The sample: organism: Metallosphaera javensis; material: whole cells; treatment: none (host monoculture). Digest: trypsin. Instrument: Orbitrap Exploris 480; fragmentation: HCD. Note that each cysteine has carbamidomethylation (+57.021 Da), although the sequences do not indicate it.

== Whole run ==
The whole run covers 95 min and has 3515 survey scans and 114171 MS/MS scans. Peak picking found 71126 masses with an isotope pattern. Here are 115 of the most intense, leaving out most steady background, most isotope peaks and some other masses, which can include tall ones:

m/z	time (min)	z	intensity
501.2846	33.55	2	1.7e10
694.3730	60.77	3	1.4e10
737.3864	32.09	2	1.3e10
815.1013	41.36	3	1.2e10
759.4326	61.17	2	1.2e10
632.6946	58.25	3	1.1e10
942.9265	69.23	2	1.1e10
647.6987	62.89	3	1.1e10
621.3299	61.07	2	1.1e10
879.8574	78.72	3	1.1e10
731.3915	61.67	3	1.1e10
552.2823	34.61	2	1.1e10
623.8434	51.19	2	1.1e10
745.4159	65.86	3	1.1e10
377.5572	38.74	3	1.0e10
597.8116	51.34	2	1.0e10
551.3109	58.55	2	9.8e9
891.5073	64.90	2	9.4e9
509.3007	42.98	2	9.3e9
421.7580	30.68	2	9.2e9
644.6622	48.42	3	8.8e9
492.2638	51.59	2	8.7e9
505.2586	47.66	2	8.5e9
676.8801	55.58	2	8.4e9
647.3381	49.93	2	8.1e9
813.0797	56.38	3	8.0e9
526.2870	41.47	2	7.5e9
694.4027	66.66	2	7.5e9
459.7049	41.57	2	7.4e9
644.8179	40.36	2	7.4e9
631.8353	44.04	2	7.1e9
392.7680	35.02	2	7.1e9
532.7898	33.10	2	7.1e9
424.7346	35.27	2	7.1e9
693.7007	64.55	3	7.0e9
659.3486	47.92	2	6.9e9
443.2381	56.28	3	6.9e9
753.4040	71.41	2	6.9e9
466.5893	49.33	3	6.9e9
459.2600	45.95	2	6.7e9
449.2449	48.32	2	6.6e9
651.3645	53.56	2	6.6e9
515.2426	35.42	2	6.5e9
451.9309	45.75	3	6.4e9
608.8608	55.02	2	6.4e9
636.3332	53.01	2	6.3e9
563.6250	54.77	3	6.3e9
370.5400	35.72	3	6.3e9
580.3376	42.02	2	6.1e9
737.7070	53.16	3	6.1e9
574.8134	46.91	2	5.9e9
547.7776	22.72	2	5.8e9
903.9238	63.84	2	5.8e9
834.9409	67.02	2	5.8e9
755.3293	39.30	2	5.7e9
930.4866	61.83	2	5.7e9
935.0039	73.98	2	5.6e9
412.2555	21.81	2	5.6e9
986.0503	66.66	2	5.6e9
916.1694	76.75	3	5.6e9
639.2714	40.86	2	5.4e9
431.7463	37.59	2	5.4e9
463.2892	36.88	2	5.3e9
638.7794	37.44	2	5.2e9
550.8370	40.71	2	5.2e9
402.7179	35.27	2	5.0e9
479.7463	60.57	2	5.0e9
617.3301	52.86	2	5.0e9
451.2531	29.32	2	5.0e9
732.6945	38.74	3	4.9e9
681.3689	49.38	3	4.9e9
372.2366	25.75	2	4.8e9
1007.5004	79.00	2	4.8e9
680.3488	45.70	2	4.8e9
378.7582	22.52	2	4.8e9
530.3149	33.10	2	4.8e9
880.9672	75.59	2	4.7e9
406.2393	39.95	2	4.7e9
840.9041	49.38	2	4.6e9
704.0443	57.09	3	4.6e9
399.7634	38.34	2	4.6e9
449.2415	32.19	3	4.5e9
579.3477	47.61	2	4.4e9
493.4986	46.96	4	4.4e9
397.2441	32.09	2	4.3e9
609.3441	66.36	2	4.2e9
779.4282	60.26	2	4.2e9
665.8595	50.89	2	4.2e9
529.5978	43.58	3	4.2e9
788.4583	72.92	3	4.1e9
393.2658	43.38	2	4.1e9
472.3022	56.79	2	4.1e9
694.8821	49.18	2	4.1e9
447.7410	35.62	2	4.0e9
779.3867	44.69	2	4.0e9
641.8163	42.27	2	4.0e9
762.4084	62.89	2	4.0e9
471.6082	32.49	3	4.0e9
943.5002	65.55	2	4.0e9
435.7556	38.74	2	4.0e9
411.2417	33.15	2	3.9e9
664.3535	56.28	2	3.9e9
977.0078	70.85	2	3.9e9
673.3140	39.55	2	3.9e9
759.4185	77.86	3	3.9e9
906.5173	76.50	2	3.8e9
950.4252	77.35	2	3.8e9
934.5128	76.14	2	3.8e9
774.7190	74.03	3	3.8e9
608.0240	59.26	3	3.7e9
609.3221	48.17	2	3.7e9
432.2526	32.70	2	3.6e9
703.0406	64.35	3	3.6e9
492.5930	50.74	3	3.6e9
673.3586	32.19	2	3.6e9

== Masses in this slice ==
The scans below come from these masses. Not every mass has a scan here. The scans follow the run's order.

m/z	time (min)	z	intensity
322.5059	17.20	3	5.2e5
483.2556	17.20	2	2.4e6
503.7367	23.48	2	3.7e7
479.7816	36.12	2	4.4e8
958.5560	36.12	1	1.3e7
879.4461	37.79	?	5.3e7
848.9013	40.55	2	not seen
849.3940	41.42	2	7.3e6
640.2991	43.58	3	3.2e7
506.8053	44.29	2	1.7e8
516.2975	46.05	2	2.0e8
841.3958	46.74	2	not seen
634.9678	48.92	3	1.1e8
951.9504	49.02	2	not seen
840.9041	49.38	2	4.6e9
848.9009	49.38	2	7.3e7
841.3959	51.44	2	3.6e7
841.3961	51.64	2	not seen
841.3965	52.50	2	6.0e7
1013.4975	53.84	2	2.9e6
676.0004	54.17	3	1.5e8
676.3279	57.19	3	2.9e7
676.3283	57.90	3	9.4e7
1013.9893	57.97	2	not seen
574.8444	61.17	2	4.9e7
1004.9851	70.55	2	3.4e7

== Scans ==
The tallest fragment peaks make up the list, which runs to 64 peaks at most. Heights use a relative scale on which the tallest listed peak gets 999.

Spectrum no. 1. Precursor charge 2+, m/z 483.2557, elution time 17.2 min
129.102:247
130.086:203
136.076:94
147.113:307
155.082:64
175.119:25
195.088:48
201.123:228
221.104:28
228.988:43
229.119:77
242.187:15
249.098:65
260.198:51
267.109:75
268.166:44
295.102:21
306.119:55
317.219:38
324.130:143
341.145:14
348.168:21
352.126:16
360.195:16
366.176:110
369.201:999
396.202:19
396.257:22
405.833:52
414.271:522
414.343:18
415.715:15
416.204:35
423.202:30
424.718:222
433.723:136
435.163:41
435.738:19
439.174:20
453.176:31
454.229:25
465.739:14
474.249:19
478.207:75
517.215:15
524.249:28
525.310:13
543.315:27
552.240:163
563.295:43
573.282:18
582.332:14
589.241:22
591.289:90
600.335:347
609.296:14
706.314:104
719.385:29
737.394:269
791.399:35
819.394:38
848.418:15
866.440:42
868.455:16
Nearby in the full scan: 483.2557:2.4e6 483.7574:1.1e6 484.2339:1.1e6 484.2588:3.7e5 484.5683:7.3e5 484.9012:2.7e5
Proposed peptides:
#1 VEHGEPGLK, confident
Annotated peaks:
369.20  y7(2+)
414.27  y4
600.34  y6
147.11  y1
737.39  y7
129.10  y1-H2O
201.12  a2
424.72  y8-H2O(2+)
130.09  y1-NH3
552.24  b5
324.13  int EHG
433.72  y8(2+)
366.18  b3
706.31  b7
229.12  b2
267.11  int EH
249.10  int EH-H2O
155.08  int PG
306.12  int EHG-H2O
260.20  y2
195.09  int HG
268.17  int PGL
866.44  y8
317.22  y3
819.39  b8
453.18  int EHGE
423.20  b4
719.39  y7-H2O
524.25  a5
543.32  y5
348.17  b3-H2O
474.25  parent-H2O(2+)
360.20  y7-H2O(2+)
848.42  y8-H2O
242.19  y2-H2O
582.33  y6-H2O
341.15  int GEPG
525.31  y5-H2O

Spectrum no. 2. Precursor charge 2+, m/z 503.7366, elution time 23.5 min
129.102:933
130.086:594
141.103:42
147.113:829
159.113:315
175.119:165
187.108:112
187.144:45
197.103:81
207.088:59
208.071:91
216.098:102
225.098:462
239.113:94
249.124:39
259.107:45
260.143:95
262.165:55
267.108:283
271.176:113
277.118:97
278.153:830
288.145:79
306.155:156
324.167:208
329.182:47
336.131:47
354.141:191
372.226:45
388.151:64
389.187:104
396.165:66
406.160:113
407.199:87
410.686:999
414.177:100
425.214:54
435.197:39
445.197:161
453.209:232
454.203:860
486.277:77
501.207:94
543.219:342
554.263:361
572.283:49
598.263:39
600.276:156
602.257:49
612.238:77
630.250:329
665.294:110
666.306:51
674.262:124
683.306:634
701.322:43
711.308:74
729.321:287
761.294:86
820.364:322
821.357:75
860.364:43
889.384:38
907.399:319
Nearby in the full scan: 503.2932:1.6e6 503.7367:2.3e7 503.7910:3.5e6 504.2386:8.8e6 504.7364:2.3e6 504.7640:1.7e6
Proposed peptides:
#1 VSHEFEMK, confident
Annotated peaks:
410.69  y6(2+)
129.10  y1-H2O
454.20  y7(2+)
278.15  y2
147.11  y1
683.31  y5
130.09  y1-NH3
225.10  int SH
554.26  y4
543.22  int HEFE
820.36  y6
907.40  y7
159.11  a2
729.32  b6
267.11  int HE
453.21  b4
324.17  b3
354.14  int SHE
445.20  y7-H2O(2+)
600.28  b5
306.16  b3-H2O
406.16  int EFE
187.11  b2
665.29  y5-H2O
389.19  y3-H2O
414.18  int HEF
277.12  int EF
260.14  y2-H2O
239.11  int HE-CO
501.21  int SHEF
407.20  y3
197.10  int SH-CO
711.31  b6-H2O
396.17  int HEF-H2O
388.15  int EFE-H2O
207.09  int SH-H2O
425.21  a4
572.28  a5
336.13  int SHE-H2O
259.11  int EF-H2O
860.36  b7
701.32  a6
249.12  int EF-CO
435.20  b4-H2O
889.38  y7-H2O

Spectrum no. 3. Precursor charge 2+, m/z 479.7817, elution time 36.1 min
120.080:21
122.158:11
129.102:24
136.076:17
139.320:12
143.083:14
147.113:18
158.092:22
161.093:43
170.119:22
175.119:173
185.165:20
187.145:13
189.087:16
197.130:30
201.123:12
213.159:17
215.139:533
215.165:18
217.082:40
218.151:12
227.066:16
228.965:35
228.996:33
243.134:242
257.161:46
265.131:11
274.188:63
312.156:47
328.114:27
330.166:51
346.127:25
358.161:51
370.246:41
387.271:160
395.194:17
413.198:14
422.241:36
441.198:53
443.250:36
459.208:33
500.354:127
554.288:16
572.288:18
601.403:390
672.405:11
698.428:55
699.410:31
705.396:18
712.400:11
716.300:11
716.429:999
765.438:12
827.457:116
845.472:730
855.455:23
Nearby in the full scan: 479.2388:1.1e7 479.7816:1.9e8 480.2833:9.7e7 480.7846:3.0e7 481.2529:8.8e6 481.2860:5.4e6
Proposed peptides:
#1 IEDTILVR, confident
Annotated peaks:
716.43  y6
845.47  y7
215.14  a2
601.40  y5
243.13  b2
175.12  y1
387.27  y3
500.35  y4
827.46  y7-H2O
274.19  y2
441.20  b4-H2O
330.17  a3
358.16  b3
257.16  y2-NH3
370.25  y3-NH3
217.08  int DT
443.25  int DTIL
459.21  b4
699.41  y6-NH3
328.11  int EDT-H2O
346.13  int EDT
158.09  y1-NH3
185.17  int LV-CO
572.29  b5
213.16  int LV
554.29  b5-H2O
189.09  int DT-CO

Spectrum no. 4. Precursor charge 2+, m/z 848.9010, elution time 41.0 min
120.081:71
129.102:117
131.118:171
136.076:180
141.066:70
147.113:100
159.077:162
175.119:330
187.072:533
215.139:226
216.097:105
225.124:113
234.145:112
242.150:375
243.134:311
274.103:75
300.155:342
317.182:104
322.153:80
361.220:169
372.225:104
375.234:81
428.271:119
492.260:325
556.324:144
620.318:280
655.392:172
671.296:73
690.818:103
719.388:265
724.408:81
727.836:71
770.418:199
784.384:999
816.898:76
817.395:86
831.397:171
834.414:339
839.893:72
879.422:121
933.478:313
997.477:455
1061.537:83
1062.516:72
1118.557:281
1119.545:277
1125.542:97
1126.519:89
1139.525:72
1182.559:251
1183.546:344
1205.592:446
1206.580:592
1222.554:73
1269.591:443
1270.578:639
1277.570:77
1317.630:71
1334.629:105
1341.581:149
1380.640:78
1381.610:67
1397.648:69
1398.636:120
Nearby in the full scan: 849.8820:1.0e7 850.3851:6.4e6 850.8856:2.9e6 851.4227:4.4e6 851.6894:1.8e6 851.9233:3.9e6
Proposed peptides:
#1 GELQSGQYDVQGLM(+15.99)R, confident
Annotated peaks:
187.07  b2
997.48  y8
1205.59  y11-CH4SO
1269.59  y11
300.16  b3
834.41  y7
175.12  y1
492.26  y4
933.48  y8-CH4SO
1118.56  y10-CH4SO
620.32  y5
719.39  y6
1182.56  y10
770.42  y7-CH4SO
136.08  imm Y
655.39  y6-CH4SO
159.08  a2
556.32  y5-CH4SO
690.82  y12-NH3(2+)
1125.54  y9
817.40  y7-NH3
1061.54  y9-CH4SO
322.15  y2
816.90  parent-CH4SO(2+)
839.89  parent-H2O(2+)
1397.65  y12

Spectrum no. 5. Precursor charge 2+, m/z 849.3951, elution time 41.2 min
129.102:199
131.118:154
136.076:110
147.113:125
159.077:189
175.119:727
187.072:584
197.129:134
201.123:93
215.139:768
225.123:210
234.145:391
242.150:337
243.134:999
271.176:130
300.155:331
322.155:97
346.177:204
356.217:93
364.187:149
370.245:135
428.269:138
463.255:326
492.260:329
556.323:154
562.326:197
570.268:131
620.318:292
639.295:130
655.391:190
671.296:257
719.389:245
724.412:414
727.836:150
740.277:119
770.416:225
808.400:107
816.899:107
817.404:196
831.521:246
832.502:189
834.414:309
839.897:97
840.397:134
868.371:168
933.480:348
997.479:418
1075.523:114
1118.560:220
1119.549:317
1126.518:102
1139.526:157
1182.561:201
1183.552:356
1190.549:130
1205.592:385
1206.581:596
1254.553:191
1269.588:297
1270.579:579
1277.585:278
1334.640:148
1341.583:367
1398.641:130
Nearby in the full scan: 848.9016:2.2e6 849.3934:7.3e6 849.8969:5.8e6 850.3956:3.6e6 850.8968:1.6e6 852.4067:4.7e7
Relative to scan 4, this peptide measures about 0.99 Da heavier. Recurring here: that scan's b3, y1, y2, y4, y5, y6, y7 and y8. Moved by the same mass: that scan's y9 to 1126.52, y10 to 1183.55, y11 to 1270.58, y12 to 1398.64.
Proposed peptides:
#1 GELQSGQ(+0.98)YDVQGLM(+15.99)R, confident
Annotated peaks:
175.12  y1
1206.58  y11-CH4SO
187.07  b2
1270.58  y11
997.48  y8
1183.55  y10
933.48  y8-CH4SO
300.16  b3
492.26  y4
1119.55  y10-CH4SO
834.41  y7
620.32  y5
719.39  y6
770.42  y7-CH4SO
655.39  y6-CH4SO
159.08  a2
556.32  y5-CH4SO
1334.64  y12-CH4SO
840.40  parent-H2O(2+)
1398.64  y12
136.08  imm Y
1126.52  y9
322.16  y2

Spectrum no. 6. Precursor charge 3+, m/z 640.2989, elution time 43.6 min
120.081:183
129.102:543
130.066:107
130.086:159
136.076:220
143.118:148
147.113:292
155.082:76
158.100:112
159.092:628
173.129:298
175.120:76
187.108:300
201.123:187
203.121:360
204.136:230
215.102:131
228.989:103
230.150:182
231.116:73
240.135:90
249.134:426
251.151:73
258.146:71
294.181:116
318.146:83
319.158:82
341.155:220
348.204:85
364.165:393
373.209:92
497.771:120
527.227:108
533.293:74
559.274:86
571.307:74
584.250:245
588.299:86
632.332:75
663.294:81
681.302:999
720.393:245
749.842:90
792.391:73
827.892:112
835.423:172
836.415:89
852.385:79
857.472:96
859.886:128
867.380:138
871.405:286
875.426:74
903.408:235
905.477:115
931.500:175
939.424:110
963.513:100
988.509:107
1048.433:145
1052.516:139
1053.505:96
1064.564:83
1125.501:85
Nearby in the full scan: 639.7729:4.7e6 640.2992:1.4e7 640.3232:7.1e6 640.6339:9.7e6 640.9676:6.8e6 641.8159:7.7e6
Proposed peptides:
#1 ISAVSKDFGM(+15.99)WPGYCGK, confident
Annotated peaks:
681.30  y6
159.09  imm W
129.10  y1-H2O
364.17  y3
187.11  y2-NH3
173.13  a2
147.11  y1
871.41  y16-CH4SO(2+)
584.25  y5
903.41  y16(2+)
204.14  y2
136.08  imm Y
341.16  y6(2+)
201.12  b2
120.08  imm F
130.09  y1-NH3
1052.52  b10
867.38  y7
859.89  y15(2+)
905.48  b9
827.89  y15-CH4SO(2+)
527.23  y4
988.51  b10-CH4SO
240.14  int SAV-H2O
318.15  int PGY
155.08  int PG
258.15  int SAV

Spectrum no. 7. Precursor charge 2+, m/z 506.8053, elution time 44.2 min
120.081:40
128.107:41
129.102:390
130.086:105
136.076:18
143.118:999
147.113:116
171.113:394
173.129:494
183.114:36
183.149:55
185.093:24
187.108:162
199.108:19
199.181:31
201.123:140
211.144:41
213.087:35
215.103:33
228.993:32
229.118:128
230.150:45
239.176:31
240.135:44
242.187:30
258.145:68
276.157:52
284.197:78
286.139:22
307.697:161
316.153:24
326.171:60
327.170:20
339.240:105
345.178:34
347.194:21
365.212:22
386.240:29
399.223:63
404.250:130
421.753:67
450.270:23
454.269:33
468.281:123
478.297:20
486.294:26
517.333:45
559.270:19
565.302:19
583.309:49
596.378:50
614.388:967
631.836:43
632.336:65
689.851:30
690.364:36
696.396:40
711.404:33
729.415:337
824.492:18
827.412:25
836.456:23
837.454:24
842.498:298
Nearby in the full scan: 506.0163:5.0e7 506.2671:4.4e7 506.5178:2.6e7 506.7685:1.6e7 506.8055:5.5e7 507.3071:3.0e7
Proposed peptides:
#1 GLLDPLKEK, confident
Annotated peaks:
143.12  a2
614.39  y5
171.11  b2
129.10  y1-H2O
729.42  y6
842.50  y7
307.70  y5(2+)
201.12  int LD-CO
404.25  y3
229.12  int LD
468.28  int PLKE
147.11  y1
130.09  y1-NH3
339.24  int PLK
284.20  b3
258.15  y2-H2O
421.75  y7(2+)
399.22  b4
326.17  int LDP
183.15  int PL-CO
276.16  y2
596.38  y5-H2O
517.33  y4
211.14  int PL
213.09  int DP
711.40  y6-H2O
454.27  int DPLK
242.19  int LK
386.24  y3-H2O
185.09  int DP-CO
365.21  y6(2+)
478.30  y8(2+)
824.49  y7-H2O

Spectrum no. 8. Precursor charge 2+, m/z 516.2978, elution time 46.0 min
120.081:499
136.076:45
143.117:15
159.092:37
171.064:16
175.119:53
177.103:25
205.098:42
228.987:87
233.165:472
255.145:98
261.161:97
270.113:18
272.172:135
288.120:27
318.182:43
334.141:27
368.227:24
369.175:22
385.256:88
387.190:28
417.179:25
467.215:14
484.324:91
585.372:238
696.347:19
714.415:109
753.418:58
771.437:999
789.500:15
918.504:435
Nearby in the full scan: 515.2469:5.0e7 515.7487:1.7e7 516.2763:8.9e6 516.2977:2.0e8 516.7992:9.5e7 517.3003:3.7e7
Proposed peptides:
#1 IFGESLLPR, confident
Annotated peaks:
771.44  y7
120.08  imm F
233.17  a2
918.50  y8
585.37  y5
272.17  y2
714.42  y6
255.15  y2-NH3
261.16  b2
385.26  y3
175.12  y1
318.18  b3
205.10  int FG
387.19  int GESL
334.14  int FGE
177.10  int FG-CO
368.23  y3-NH3

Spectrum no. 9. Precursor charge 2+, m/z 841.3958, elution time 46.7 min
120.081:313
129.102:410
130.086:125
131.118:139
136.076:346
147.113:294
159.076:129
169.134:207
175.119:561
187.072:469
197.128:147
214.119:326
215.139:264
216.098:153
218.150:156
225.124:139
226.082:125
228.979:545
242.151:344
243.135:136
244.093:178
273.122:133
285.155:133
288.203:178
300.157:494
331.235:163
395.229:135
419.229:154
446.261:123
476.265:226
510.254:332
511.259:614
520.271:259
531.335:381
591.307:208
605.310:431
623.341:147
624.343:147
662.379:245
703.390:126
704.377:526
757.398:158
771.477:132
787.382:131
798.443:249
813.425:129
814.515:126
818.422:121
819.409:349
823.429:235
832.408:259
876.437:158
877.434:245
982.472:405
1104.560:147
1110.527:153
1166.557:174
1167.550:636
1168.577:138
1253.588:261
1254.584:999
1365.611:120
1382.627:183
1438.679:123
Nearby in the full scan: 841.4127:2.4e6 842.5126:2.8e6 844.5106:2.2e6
Relative to scan 5, the neutral mass is about 16.00 Da lighter. Shared peaks include scan 5's b2, b3 and y1. Shifted by that mass: that scan's y4 to 476.27, y9 to 1110.53, y10 to 1167.55, y11 to 1254.58, y12 to 1382.63.
Proposed peptides:
#1 GELQSGQYDVQ(+0.98)GLMR, confident
Annotated peaks:
1254.58  y11
1167.55  y10
175.12  y1
704.38  y6
300.16  b3
187.07  b2
605.31  y5
982.47  y8
819.41  y7
136.08  imm Y
476.27  y4
1382.63  y12
1110.53  y9
273.12  int QSG
159.08  a2
1365.61  y12-NH3

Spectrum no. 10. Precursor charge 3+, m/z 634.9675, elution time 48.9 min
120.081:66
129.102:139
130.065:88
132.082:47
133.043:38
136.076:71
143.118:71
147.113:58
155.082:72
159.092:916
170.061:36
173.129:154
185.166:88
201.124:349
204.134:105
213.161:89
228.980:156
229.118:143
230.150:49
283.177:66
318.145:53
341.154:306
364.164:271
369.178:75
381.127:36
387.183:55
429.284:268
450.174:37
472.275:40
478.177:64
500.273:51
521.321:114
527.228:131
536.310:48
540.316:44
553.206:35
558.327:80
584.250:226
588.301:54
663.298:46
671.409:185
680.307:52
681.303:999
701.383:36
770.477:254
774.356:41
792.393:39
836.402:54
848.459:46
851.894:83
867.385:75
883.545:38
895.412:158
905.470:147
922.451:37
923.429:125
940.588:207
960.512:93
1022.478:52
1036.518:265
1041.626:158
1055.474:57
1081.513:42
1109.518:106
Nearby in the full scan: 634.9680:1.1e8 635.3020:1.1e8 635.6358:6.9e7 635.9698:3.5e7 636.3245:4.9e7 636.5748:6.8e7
Compared with scan 6, the neutral mass is about 15.99 Da lighter. Shared peaks include that scan's y1, y2, y3, y4, y5, y6, y6(2+) and y7. Moved by the same mass, divided by the ion's charge: scan 6's b10 to 1036.52, y15(2+) to 851.89, y16(2+) to 895.41.
Proposed peptides:
#1 ISAVSKDFGMWPGYCGK, confident
Annotated peaks:
681.30  y6
159.09  imm W
201.12  b2
341.15  y6(2+)
364.16  y3
1036.52  b10
584.25  y5
895.41  y16(2+)
173.13  a2
905.47  b9
129.10  y1-H2O
527.23  y4
204.13  y2
851.89  y15(2+)
867.39  y7
155.08  int PG
136.08  imm Y
120.08  imm F
478.18  int PGYC
147.11  y1
318.15  int PGY
848.46  b8
133.04  imm C(cam)
701.38  b7

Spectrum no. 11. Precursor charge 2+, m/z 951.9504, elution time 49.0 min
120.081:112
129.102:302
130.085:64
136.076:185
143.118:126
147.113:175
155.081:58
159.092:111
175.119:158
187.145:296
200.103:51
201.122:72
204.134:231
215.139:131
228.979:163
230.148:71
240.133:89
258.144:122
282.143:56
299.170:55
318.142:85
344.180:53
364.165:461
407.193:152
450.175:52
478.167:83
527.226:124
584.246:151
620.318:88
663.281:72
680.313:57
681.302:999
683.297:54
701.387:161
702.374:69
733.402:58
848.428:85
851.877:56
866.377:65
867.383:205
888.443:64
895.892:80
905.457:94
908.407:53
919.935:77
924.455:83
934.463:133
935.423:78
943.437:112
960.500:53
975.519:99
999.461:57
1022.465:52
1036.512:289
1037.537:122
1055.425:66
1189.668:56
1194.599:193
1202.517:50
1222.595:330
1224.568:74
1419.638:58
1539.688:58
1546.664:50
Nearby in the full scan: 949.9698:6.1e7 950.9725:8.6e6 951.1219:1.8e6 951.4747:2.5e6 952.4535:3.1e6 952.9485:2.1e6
The same neutral mass as scan 10, in a different charge state and at about the same time. Shared peaks include scan 10's y1, y2, y3, y4, y5, y6, y7 and y15(2+).
Proposed peptides:
#1 ISAVSKDFGMWPGYCGK, confident
Annotated peaks:
681.30  y6
364.17  y3
1222.60  b11
129.10  y1-H2O
1036.51  b10
204.13  y2
867.38  y7
1194.60  a11
136.08  imm Y
147.11  y1
701.39  b7
584.25  y5
527.23  y4
258.14  int SAV
120.08  imm F
943.44  parent-NH3(2+)
159.09  imm W
905.46  b9
240.13  int SAV-H2O
318.14  int PGY
201.12  b2
1055.43  y9
130.09  y1-NH3
888.44  b9-NH3
155.08  int PG
680.31  b13-NH3(2+)
851.88  y15(2+)
1202.52  y10

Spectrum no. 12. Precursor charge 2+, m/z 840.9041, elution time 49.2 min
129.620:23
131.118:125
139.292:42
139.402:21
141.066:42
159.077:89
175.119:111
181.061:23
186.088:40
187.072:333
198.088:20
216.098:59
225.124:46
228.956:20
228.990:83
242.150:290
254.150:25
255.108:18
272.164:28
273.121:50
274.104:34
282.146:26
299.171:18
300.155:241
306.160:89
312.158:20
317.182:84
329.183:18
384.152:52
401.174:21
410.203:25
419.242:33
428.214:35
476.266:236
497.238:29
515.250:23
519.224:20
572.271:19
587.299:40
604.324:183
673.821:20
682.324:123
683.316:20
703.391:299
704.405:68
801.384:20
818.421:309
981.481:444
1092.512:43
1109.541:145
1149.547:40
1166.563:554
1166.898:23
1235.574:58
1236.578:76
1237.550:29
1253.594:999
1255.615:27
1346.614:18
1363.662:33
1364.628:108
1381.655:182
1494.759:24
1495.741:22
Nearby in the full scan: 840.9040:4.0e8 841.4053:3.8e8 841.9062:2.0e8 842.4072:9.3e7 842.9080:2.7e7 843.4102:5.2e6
Relative to scan 9, this peptide measures about 0.98 Da lighter. Shared peaks include that scan's b2, b3, y1 and y4. Shifted by that mass: scan 9's y5 to 604.32, y6 to 703.39, y7 to 818.42, y8 to 981.48, y9 to 1109.54.
Proposed peptides:
#1 GELQSGQYDVQGLMR, confident
Annotated peaks:
1253.59  y11
1166.56  y10
981.48  y8
187.07  b2
818.42  y7
703.39  y6
242.15  int LQ
300.16  b3
476.27  y4
604.32  y5
1381.66  y12
1109.54  y9
175.12  y1
1364.63  y12-NH3
159.08  a2
306.16  y2
1236.58  y11-NH3
216.10  int QS
1235.57  y11-H2O
273.12  int QSG
1092.51  y9-NH3
186.09  int GQ
1149.55  y10-NH3
587.30  y5-NH3
428.21  b4
419.24  y3
497.24  b5-H2O
272.16  a3
282.15  b3-H2O
410.20  b4-H2O
515.25  b5
198.09  int QS-H2O
572.27  b6
329.18  int LQS
299.17  int QGL
255.11  int QSG-H2O

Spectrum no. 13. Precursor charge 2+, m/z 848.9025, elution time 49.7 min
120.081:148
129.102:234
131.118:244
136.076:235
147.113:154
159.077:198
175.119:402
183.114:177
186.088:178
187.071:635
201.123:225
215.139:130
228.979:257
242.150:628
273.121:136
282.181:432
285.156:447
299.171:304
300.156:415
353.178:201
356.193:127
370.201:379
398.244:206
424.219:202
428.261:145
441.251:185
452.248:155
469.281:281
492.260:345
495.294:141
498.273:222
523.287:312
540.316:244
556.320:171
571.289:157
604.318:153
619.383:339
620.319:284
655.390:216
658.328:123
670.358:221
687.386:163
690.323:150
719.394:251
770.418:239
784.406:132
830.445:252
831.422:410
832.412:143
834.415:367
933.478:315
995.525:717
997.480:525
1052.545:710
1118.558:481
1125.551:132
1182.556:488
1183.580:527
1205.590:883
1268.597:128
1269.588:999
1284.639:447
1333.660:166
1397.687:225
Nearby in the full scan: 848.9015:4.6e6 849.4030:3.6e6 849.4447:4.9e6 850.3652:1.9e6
Same precursor as scan 4, but 9 min later. Shared peaks include scan 4's y1, y4, y5, y6, y7, y8, y10 and y11.
Proposed peptides:
#1 GELQSGQYDVQGLM(+15.99)R, confident
Annotated peaks:
1269.59  y11
1205.59  y11-CH4SO
187.07  b2
997.48  y8
1182.56  y10
1118.56  y10-CH4SO
285.16  int VQG
300.16  b3
175.12  y1
834.42  y7
492.26  y4
933.48  y8-CH4SO
299.17  int QGL
620.32  y5
719.39  y6
770.42  y7-CH4SO
136.08  imm Y
655.39  y6-CH4SO
159.08  a2
556.32  y5-CH4SO
1333.66  y12-CH4SO
690.32  y12-H2O(2+)
428.26  y4-CH4SO
273.12  int QSG

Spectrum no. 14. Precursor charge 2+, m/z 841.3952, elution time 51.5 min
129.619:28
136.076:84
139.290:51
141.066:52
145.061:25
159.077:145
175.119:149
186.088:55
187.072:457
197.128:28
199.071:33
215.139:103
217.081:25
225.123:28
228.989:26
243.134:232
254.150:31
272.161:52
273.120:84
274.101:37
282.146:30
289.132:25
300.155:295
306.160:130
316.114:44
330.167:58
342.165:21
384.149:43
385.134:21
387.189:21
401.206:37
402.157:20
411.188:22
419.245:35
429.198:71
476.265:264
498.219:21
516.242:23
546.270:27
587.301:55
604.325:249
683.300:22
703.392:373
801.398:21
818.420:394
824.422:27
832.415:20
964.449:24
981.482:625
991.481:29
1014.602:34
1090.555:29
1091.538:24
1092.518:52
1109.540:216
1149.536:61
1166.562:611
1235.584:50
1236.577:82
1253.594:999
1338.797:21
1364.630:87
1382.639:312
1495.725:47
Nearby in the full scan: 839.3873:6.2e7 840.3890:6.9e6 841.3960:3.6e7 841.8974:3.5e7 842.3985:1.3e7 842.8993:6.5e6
The same precursor as scan 9, but 5 min later. A modification may sit on another residue here, which would move the fragments between the two sites. Shared peaks include scan 9's b2, b3, y1, y4 and y12.
Proposed peptides:
#1 GELQ(+0.98)SGQYDVQGLMR, confident
Annotated peaks:
1253.59  y11
981.48  y8
1166.56  y10
187.07  b2
818.42  y7
703.39  y6
1382.64  y12
300.16  b3
476.27  y4
604.33  y5
243.13  int EL
1109.54  y9
175.12  y1
159.08  a2
306.16  y2
215.14  int EL-CO
1364.63  y12-H2O
273.12  int SGQ
136.08  imm Y
1236.58  y11-NH3
429.20  b4
1149.54  y10-NH3
330.17  int LQ(+0.98)S
587.30  y5-NH3
186.09  int GQ
272.16  a3
1092.52  y9-NH3
1235.58  y11-H2O
1495.73  y13
401.21  a4
274.10  int Q(+0.98)SG
419.25  y3
199.07  int Q(+0.98)S-H2O
282.15  b3-H2O
225.12  int EL-H2O
546.27  y9-H2O(2+)
145.06  int SG
289.13  y2-NH3
217.08  int Q(+0.98)S
964.45  y8-NH3
1091.54  y9-H2O
683.30  b7-H2O
411.19  b4-H2O
387.19  int LQ(+0.98)SG
498.22  b5-H2O
801.40  y7-NH3

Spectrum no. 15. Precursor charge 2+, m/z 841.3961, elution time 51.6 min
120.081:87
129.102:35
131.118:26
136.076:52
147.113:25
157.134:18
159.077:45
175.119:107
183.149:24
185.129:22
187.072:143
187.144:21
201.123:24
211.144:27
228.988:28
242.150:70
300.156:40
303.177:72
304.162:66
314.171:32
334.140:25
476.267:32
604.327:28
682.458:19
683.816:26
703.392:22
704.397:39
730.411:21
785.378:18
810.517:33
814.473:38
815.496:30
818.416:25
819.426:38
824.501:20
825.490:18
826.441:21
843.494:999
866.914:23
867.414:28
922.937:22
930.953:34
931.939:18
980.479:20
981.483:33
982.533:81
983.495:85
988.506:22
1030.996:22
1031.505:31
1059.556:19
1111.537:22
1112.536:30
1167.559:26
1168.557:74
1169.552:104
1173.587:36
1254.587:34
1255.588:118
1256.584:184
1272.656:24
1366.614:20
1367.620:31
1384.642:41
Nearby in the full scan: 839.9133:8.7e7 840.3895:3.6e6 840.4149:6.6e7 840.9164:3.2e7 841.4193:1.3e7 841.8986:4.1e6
Same precursor as scan 9, but 5 min later. A modification may sit on another residue here, which would move the fragments between the two sites. The peaks in common include scan 9's b2, b3, y1, y4, y10 and y11.
Proposed peptides:
#1 GELQSGQ(+0.98)YDVQGLMR, probable
Annotated peaks:
187.07  b2
175.12  y1
136.08  imm Y
159.08  a2
300.16  b3
1254.59  y11
981.48  y8
476.27  y4
604.33  y5
1167.56  y10
818.42  y7
703.39  y6

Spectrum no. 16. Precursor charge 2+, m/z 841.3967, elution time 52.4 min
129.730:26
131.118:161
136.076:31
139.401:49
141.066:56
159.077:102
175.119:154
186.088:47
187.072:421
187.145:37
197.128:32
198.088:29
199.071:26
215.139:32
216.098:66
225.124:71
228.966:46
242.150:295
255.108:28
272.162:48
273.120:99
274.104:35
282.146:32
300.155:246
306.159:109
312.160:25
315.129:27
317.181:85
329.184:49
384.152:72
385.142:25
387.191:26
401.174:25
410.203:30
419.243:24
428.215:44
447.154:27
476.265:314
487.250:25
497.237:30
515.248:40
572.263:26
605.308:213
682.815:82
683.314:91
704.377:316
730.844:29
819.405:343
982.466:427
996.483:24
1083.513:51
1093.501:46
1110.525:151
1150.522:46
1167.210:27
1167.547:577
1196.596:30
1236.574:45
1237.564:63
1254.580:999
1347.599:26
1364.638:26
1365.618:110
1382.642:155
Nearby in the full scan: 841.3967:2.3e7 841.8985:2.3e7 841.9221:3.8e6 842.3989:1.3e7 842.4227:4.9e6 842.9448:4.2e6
The same precursor as scan 15. A modification may sit on another residue here, which would move the fragments between the two sites. Recurring here: that scan's b2, b3, y1, y4, y10 and y11.
Proposed peptides:
#1 GELQSGQYDVQ(+0.98)GLMR, confident
Annotated peaks:
1254.58  y11
1167.55  y10
982.47  y8
187.07  b2
819.41  y7
704.38  y6
476.27  y4
242.15  int LQ
300.16  b3
605.31  y5
1382.64  y12
175.12  y1
1110.53  y9
1365.62  y12-NH3
306.16  y2
159.08  a2
273.12  int QSG
683.31  y12-NH3(2+)
682.82  y12-H2O(2+)
216.10  int QS
329.18  int LQS
272.16  a3
186.09  int GQ
1150.52  y10-NH3
1093.50  y9-NH3
1236.57  y11-H2O
428.22  b4
515.25  b5
282.15  b3-H2O
136.08  imm Y
410.20  y7(2+)
497.24  b5-H2O
198.09  int QS-H2O
255.11  int QSG-H2O
1364.64  y12-H2O
572.26  b6
487.25  a5
419.24  y3

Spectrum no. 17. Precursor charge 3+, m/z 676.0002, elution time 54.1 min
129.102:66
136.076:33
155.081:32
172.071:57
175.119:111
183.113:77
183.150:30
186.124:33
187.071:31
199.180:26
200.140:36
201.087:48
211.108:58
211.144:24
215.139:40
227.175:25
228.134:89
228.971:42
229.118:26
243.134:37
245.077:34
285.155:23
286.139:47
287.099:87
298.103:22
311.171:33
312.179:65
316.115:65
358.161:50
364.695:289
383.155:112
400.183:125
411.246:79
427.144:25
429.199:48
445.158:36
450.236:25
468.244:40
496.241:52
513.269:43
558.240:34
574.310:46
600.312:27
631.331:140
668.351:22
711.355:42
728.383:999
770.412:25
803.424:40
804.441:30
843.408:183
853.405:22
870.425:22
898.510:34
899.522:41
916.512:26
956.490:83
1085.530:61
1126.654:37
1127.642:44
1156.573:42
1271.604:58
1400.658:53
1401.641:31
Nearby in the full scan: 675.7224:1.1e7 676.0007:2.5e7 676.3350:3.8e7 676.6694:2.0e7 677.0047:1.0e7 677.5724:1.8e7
Proposed peptides:
#1 LNGDIIEDAEIDPGYVHR, confident
Annotated peaks:
728.38  y6
364.70  y6(2+)
843.41  y7
631.33  y5
400.18  b4
383.16  b4-NH3
175.12  y1
228.13  b2
287.10  int NGD
956.49  y8
411.25  y3
312.18  y2
316.12  int EDA
1085.53  y9
1271.60  y11
211.11  b2-NH3
172.07  int NG
1400.66  y12
496.24  b5-NH3
358.16  int IED
201.09  int AE
429.20  int IEDA
286.14  int GDI
574.31  y4
513.27  b5
711.36  y6-NH3
1156.57  y10
215.14  int IE-CO
243.13  int IE
200.14  a2
445.16  int EDAE
245.08  int ED
136.08  imm Y
155.08  int PG
187.07  int DA
229.12  int DI
199.18  int II-CO
227.18  int II
285.16  b3
870.43  b8
298.10  int EDA-H2O

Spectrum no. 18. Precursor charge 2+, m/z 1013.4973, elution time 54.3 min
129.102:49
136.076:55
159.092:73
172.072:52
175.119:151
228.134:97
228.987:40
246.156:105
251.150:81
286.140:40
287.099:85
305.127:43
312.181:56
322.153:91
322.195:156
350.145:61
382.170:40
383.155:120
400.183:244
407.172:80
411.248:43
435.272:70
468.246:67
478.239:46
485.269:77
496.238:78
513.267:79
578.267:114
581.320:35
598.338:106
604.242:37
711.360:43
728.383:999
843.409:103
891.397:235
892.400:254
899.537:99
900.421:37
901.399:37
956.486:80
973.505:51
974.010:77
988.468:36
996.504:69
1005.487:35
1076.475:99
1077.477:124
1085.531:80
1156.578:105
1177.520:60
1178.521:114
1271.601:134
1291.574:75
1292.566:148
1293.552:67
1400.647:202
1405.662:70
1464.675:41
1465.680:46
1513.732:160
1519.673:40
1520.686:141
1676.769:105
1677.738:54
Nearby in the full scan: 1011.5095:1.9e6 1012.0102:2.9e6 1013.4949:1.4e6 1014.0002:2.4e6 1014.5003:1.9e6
The same neutral mass as scan 17, in a different charge state and at about the same time. The peaks in common include that scan's y3, y6, y7, y8, y9, y10, y11 and y12.
Proposed peptides:
#1 LNGDIIEDAEIDPGYVHR, confident
Annotated peaks:
728.38  y6
400.18  b4
1400.65  y12
1513.73  y13
175.12  y1
1271.60  y11
383.16  b4-NH3
1156.58  y10
843.41  y7
228.13  b2
287.10  int NGD
956.49  y8
1085.53  y9
513.27  b5
496.24  b5-NH3
485.27  a5
312.18  y2
136.08  imm Y
172.07  int NG
411.25  y3
711.36  y6-NH3
382.17  b4-H2O
286.14  int GDI

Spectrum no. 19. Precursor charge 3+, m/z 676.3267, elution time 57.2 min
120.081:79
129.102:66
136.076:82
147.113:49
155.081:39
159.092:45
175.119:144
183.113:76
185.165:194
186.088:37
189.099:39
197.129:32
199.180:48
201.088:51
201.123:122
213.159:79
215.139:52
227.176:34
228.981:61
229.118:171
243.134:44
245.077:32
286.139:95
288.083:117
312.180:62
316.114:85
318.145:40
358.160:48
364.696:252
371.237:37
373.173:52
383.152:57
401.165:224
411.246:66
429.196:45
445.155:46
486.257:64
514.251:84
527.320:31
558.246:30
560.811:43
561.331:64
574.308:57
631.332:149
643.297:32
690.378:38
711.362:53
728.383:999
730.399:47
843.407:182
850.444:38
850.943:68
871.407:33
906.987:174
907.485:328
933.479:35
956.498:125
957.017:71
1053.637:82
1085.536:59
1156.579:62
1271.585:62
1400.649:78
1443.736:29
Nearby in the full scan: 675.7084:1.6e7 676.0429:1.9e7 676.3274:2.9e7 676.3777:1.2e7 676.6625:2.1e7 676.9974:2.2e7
Against scan 18, this peptide measures about 0.98 Da heavier. The peaks in common include that scan's y3, y6, y7, y8, y9, y10, y11 and y12. Shifted by that mass: that scan's b2 to 229.12, b4 to 401.17, b5 to 514.25.
Proposed peptides:
#1 LN(+0.98)GDIIEDAEIDPGYVHR, confident
Annotated peaks:
728.38  y6
364.70  y6(2+)
401.17  b4
843.41  y7
229.12  b2
631.33  y5
175.12  y1
956.50  y8
201.12  a2
288.08  int N(+0.98)GD
286.14  b3
316.11  int EDA
514.25  b5
136.08  imm Y
1400.65  y12
411.25  y3
486.26  a5
312.18  y2
1271.59  y11
1156.58  y10
1085.54  y9
383.15  b4-H2O
574.31  y4
711.36  y6-NH3
215.14  int IE-CO
373.17  a4
201.09  int AE
358.16  int IED
199.18  int II-CO
445.16  int EDAE
429.20  int IEDA
243.13  int IE
318.15  int PGY
155.08  int PG
227.18  int II
871.41  b8
245.08  int ED

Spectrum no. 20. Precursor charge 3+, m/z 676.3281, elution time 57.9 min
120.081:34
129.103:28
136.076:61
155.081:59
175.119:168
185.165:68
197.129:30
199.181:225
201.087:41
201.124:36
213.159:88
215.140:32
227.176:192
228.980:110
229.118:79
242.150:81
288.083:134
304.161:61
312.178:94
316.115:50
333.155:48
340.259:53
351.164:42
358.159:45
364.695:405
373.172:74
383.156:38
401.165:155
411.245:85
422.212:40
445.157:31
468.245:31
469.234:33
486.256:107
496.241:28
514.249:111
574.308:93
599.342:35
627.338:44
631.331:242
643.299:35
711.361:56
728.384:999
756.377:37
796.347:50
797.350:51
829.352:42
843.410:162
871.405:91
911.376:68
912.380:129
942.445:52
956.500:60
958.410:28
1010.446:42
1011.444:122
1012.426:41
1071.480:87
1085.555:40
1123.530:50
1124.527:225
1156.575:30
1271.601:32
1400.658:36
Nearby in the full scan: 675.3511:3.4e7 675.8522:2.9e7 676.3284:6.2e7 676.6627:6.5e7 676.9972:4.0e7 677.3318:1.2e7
Same precursor as scan 19. The peaks in common include scan 19's y5, y6, y6(2+), y7, y8, y10, y11 and y12.
Proposed peptides:
#1 LN(+0.98)GDIIEDAEIDPGYVHR, confident
Annotated peaks:
728.38  y6
364.70  y6(2+)
631.33  y5
199.18  int II-CO
227.18  int II
175.12  y1
843.41  y7
401.17  b4
288.08  int N(+0.98)GD
514.25  b5
486.26  a5
312.18  y2
574.31  y4
871.41  b8
1071.48  b10
411.25  y3
229.12  b2
373.17  a4
136.08  imm Y
956.50  y8
155.08  int PG
711.36  y6-NH3
942.45  b9
316.12  int EDA
358.16  int IED
627.34  b6
201.09  int AE
422.21  y7(2+)
383.16  b4-H2O
756.38  b7
1400.66  y12
201.12  a2
599.34  a6
1271.60  y11
445.16  int EDAE
1156.58  y10
496.24  b5-H2O

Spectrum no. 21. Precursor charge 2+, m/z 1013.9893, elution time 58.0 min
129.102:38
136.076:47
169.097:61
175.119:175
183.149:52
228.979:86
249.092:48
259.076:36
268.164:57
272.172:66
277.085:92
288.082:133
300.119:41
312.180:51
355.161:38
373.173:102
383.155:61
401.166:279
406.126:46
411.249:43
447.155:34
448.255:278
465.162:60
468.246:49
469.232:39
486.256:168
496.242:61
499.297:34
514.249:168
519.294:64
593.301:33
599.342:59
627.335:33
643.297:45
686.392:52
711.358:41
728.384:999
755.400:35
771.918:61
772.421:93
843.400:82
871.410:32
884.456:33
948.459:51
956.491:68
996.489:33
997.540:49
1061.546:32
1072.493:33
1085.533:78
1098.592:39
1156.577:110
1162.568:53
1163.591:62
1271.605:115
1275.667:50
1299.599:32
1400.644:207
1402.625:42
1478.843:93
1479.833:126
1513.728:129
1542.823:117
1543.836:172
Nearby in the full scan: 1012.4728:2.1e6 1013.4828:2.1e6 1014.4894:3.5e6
Same neutral mass as scan 20, at another charge and at about the same time. The peaks in common include scan 20's y2, y3, y6, y7, y8, y10, y11 and y12.
Proposed peptides:
#1 LN(+0.98)GDIIEDAEIDPGYVHR, probable
Annotated peaks:
728.38  y6
401.17  b4
1400.64  y12
175.12  y1
486.26  a5
514.25  b5
288.08  int N(+0.98)GD
1513.73  y13
1271.61  y11
1156.58  y10
373.17  a4
843.40  y7
1085.53  y9
956.49  y8
496.24  b5-H2O
383.16  b4-H2O
599.34  a6
948.46  y17-H2O(2+)
312.18  y2
136.08  imm Y
411.25  y3
711.36  y6-NH3
627.34  b6
871.41  b8
1299.60  b12

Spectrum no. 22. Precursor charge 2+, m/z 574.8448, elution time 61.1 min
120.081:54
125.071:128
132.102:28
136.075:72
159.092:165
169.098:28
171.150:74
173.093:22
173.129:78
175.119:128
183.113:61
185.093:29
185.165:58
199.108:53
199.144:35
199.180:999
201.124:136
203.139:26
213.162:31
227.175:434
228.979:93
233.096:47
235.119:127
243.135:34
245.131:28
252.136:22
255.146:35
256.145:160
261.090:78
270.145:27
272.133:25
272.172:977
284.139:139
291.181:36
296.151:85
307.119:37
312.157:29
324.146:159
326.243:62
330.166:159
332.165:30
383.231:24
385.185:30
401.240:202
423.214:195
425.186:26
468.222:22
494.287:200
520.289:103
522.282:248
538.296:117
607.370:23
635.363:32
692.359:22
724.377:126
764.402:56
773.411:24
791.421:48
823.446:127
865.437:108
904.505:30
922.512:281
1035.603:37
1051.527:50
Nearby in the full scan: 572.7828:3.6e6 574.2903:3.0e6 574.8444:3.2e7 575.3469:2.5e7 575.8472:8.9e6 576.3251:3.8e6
Proposed peptides:
#1 IIVVWHPTAL, confident
Annotated peaks:
199.18  a2
227.18  b2
922.51  y8
522.28  int VVWH
401.24  y4
423.21  int VWH
159.09  imm W
823.45  y7
724.38  y6
538.30  y5
520.29  y5-H2O
326.24  b3
1035.60  y9
904.51  y8-H2O
132.10  y1
270.15  int PTA
203.14  y2
383.23  y4-H2O
252.14  int PTA-H2O

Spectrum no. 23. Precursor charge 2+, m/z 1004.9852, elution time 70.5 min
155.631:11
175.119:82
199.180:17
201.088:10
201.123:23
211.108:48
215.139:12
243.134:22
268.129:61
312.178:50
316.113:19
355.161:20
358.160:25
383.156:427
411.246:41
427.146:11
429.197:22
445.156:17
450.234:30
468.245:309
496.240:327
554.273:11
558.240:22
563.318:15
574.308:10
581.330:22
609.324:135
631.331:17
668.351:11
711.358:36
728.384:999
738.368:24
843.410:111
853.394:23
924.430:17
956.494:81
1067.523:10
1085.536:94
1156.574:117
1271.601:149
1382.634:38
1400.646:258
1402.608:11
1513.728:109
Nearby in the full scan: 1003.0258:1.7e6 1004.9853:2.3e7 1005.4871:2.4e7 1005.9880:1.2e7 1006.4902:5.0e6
Relative to scan 17, this peptide measures about 17.02 Da lighter. Recurring here: scan 17's y5, y6, y7, y8, y9, y10, y11 and y12. Moved by the same mass: scan 17's b2 to 211.11, b3 to 268.13, b4 to 383.16, b5 to 496.24, b8 to 853.39.
Proposed peptides:
#1 LN(-17.03)GDIIEDAEIDPGYVHR, likely
Annotated peaks:
728.38  y6
383.16  b4
496.24  b5
468.25  a5
1400.65  y12
1271.60  y11
609.32  b6
1156.57  y10
843.41  y7
1513.73  y13
1085.54  y9
175.12  y1
956.49  y8
268.13  b3
312.18  y2
211.11  b2
411.25  y3
1382.63  y12-H2O
711.36  y6-NH3
358.16  int IED
738.37  b7
853.39  b8
429.20  int IEDA
243.13  int IE
581.33  a6
355.16  a4
316.11  int EDA
445.16  int EDAE
631.33  y5
924.43  b9
215.14  int IE-CO
554.27  int PGYVH
1067.52  y9-H2O
201.09  int AE
574.31  y4

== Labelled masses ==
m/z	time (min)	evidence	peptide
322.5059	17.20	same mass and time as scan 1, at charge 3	VEHGEPGLK
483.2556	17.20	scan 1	VEHGEPGLK
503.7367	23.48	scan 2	VSHEFEMK
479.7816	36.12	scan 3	IEDTILVR
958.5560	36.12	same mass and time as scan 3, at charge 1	IEDTILVR
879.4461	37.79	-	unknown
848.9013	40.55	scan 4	GELQSGQYDVQGLM(+15.99)R
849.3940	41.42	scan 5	GELQSGQ(+0.98)YDVQGLM(+15.99)R
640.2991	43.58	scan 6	ISAVSKDFGM(+15.99)WPGYCGK
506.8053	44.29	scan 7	GLLDPLKEK
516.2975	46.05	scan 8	IFGESLLPR
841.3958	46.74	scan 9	GELQSGQYDVQ(+0.98)GLMR
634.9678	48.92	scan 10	ISAVSKDFGMWPGYCGK
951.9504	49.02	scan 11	ISAVSKDFGMWPGYCGK
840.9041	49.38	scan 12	GELQSGQYDVQGLMR
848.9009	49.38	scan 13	GELQSGQYDVQGLM(+15.99)R
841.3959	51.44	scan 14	GELQ(+0.98)SGQYDVQGLMR
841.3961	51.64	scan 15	GELQSGQ(+0.98)YDVQGLMR
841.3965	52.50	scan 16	GELQSGQYDVQ(+0.98)GLMR
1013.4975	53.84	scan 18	LNGDIIEDAEIDPGYVHR
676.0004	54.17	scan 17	LNGDIIEDAEIDPGYVHR
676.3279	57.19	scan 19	LN(+0.98)GDIIEDAEIDPGYVHR
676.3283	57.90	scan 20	LN(+0.98)GDIIEDAEIDPGYVHR
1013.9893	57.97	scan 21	LN(+0.98)GDIIEDAEIDPGYVHR
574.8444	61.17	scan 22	IIVVWHPTAL
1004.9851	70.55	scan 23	LN(-17.03)GDIIEDAEIDPGYVHR (uncertain)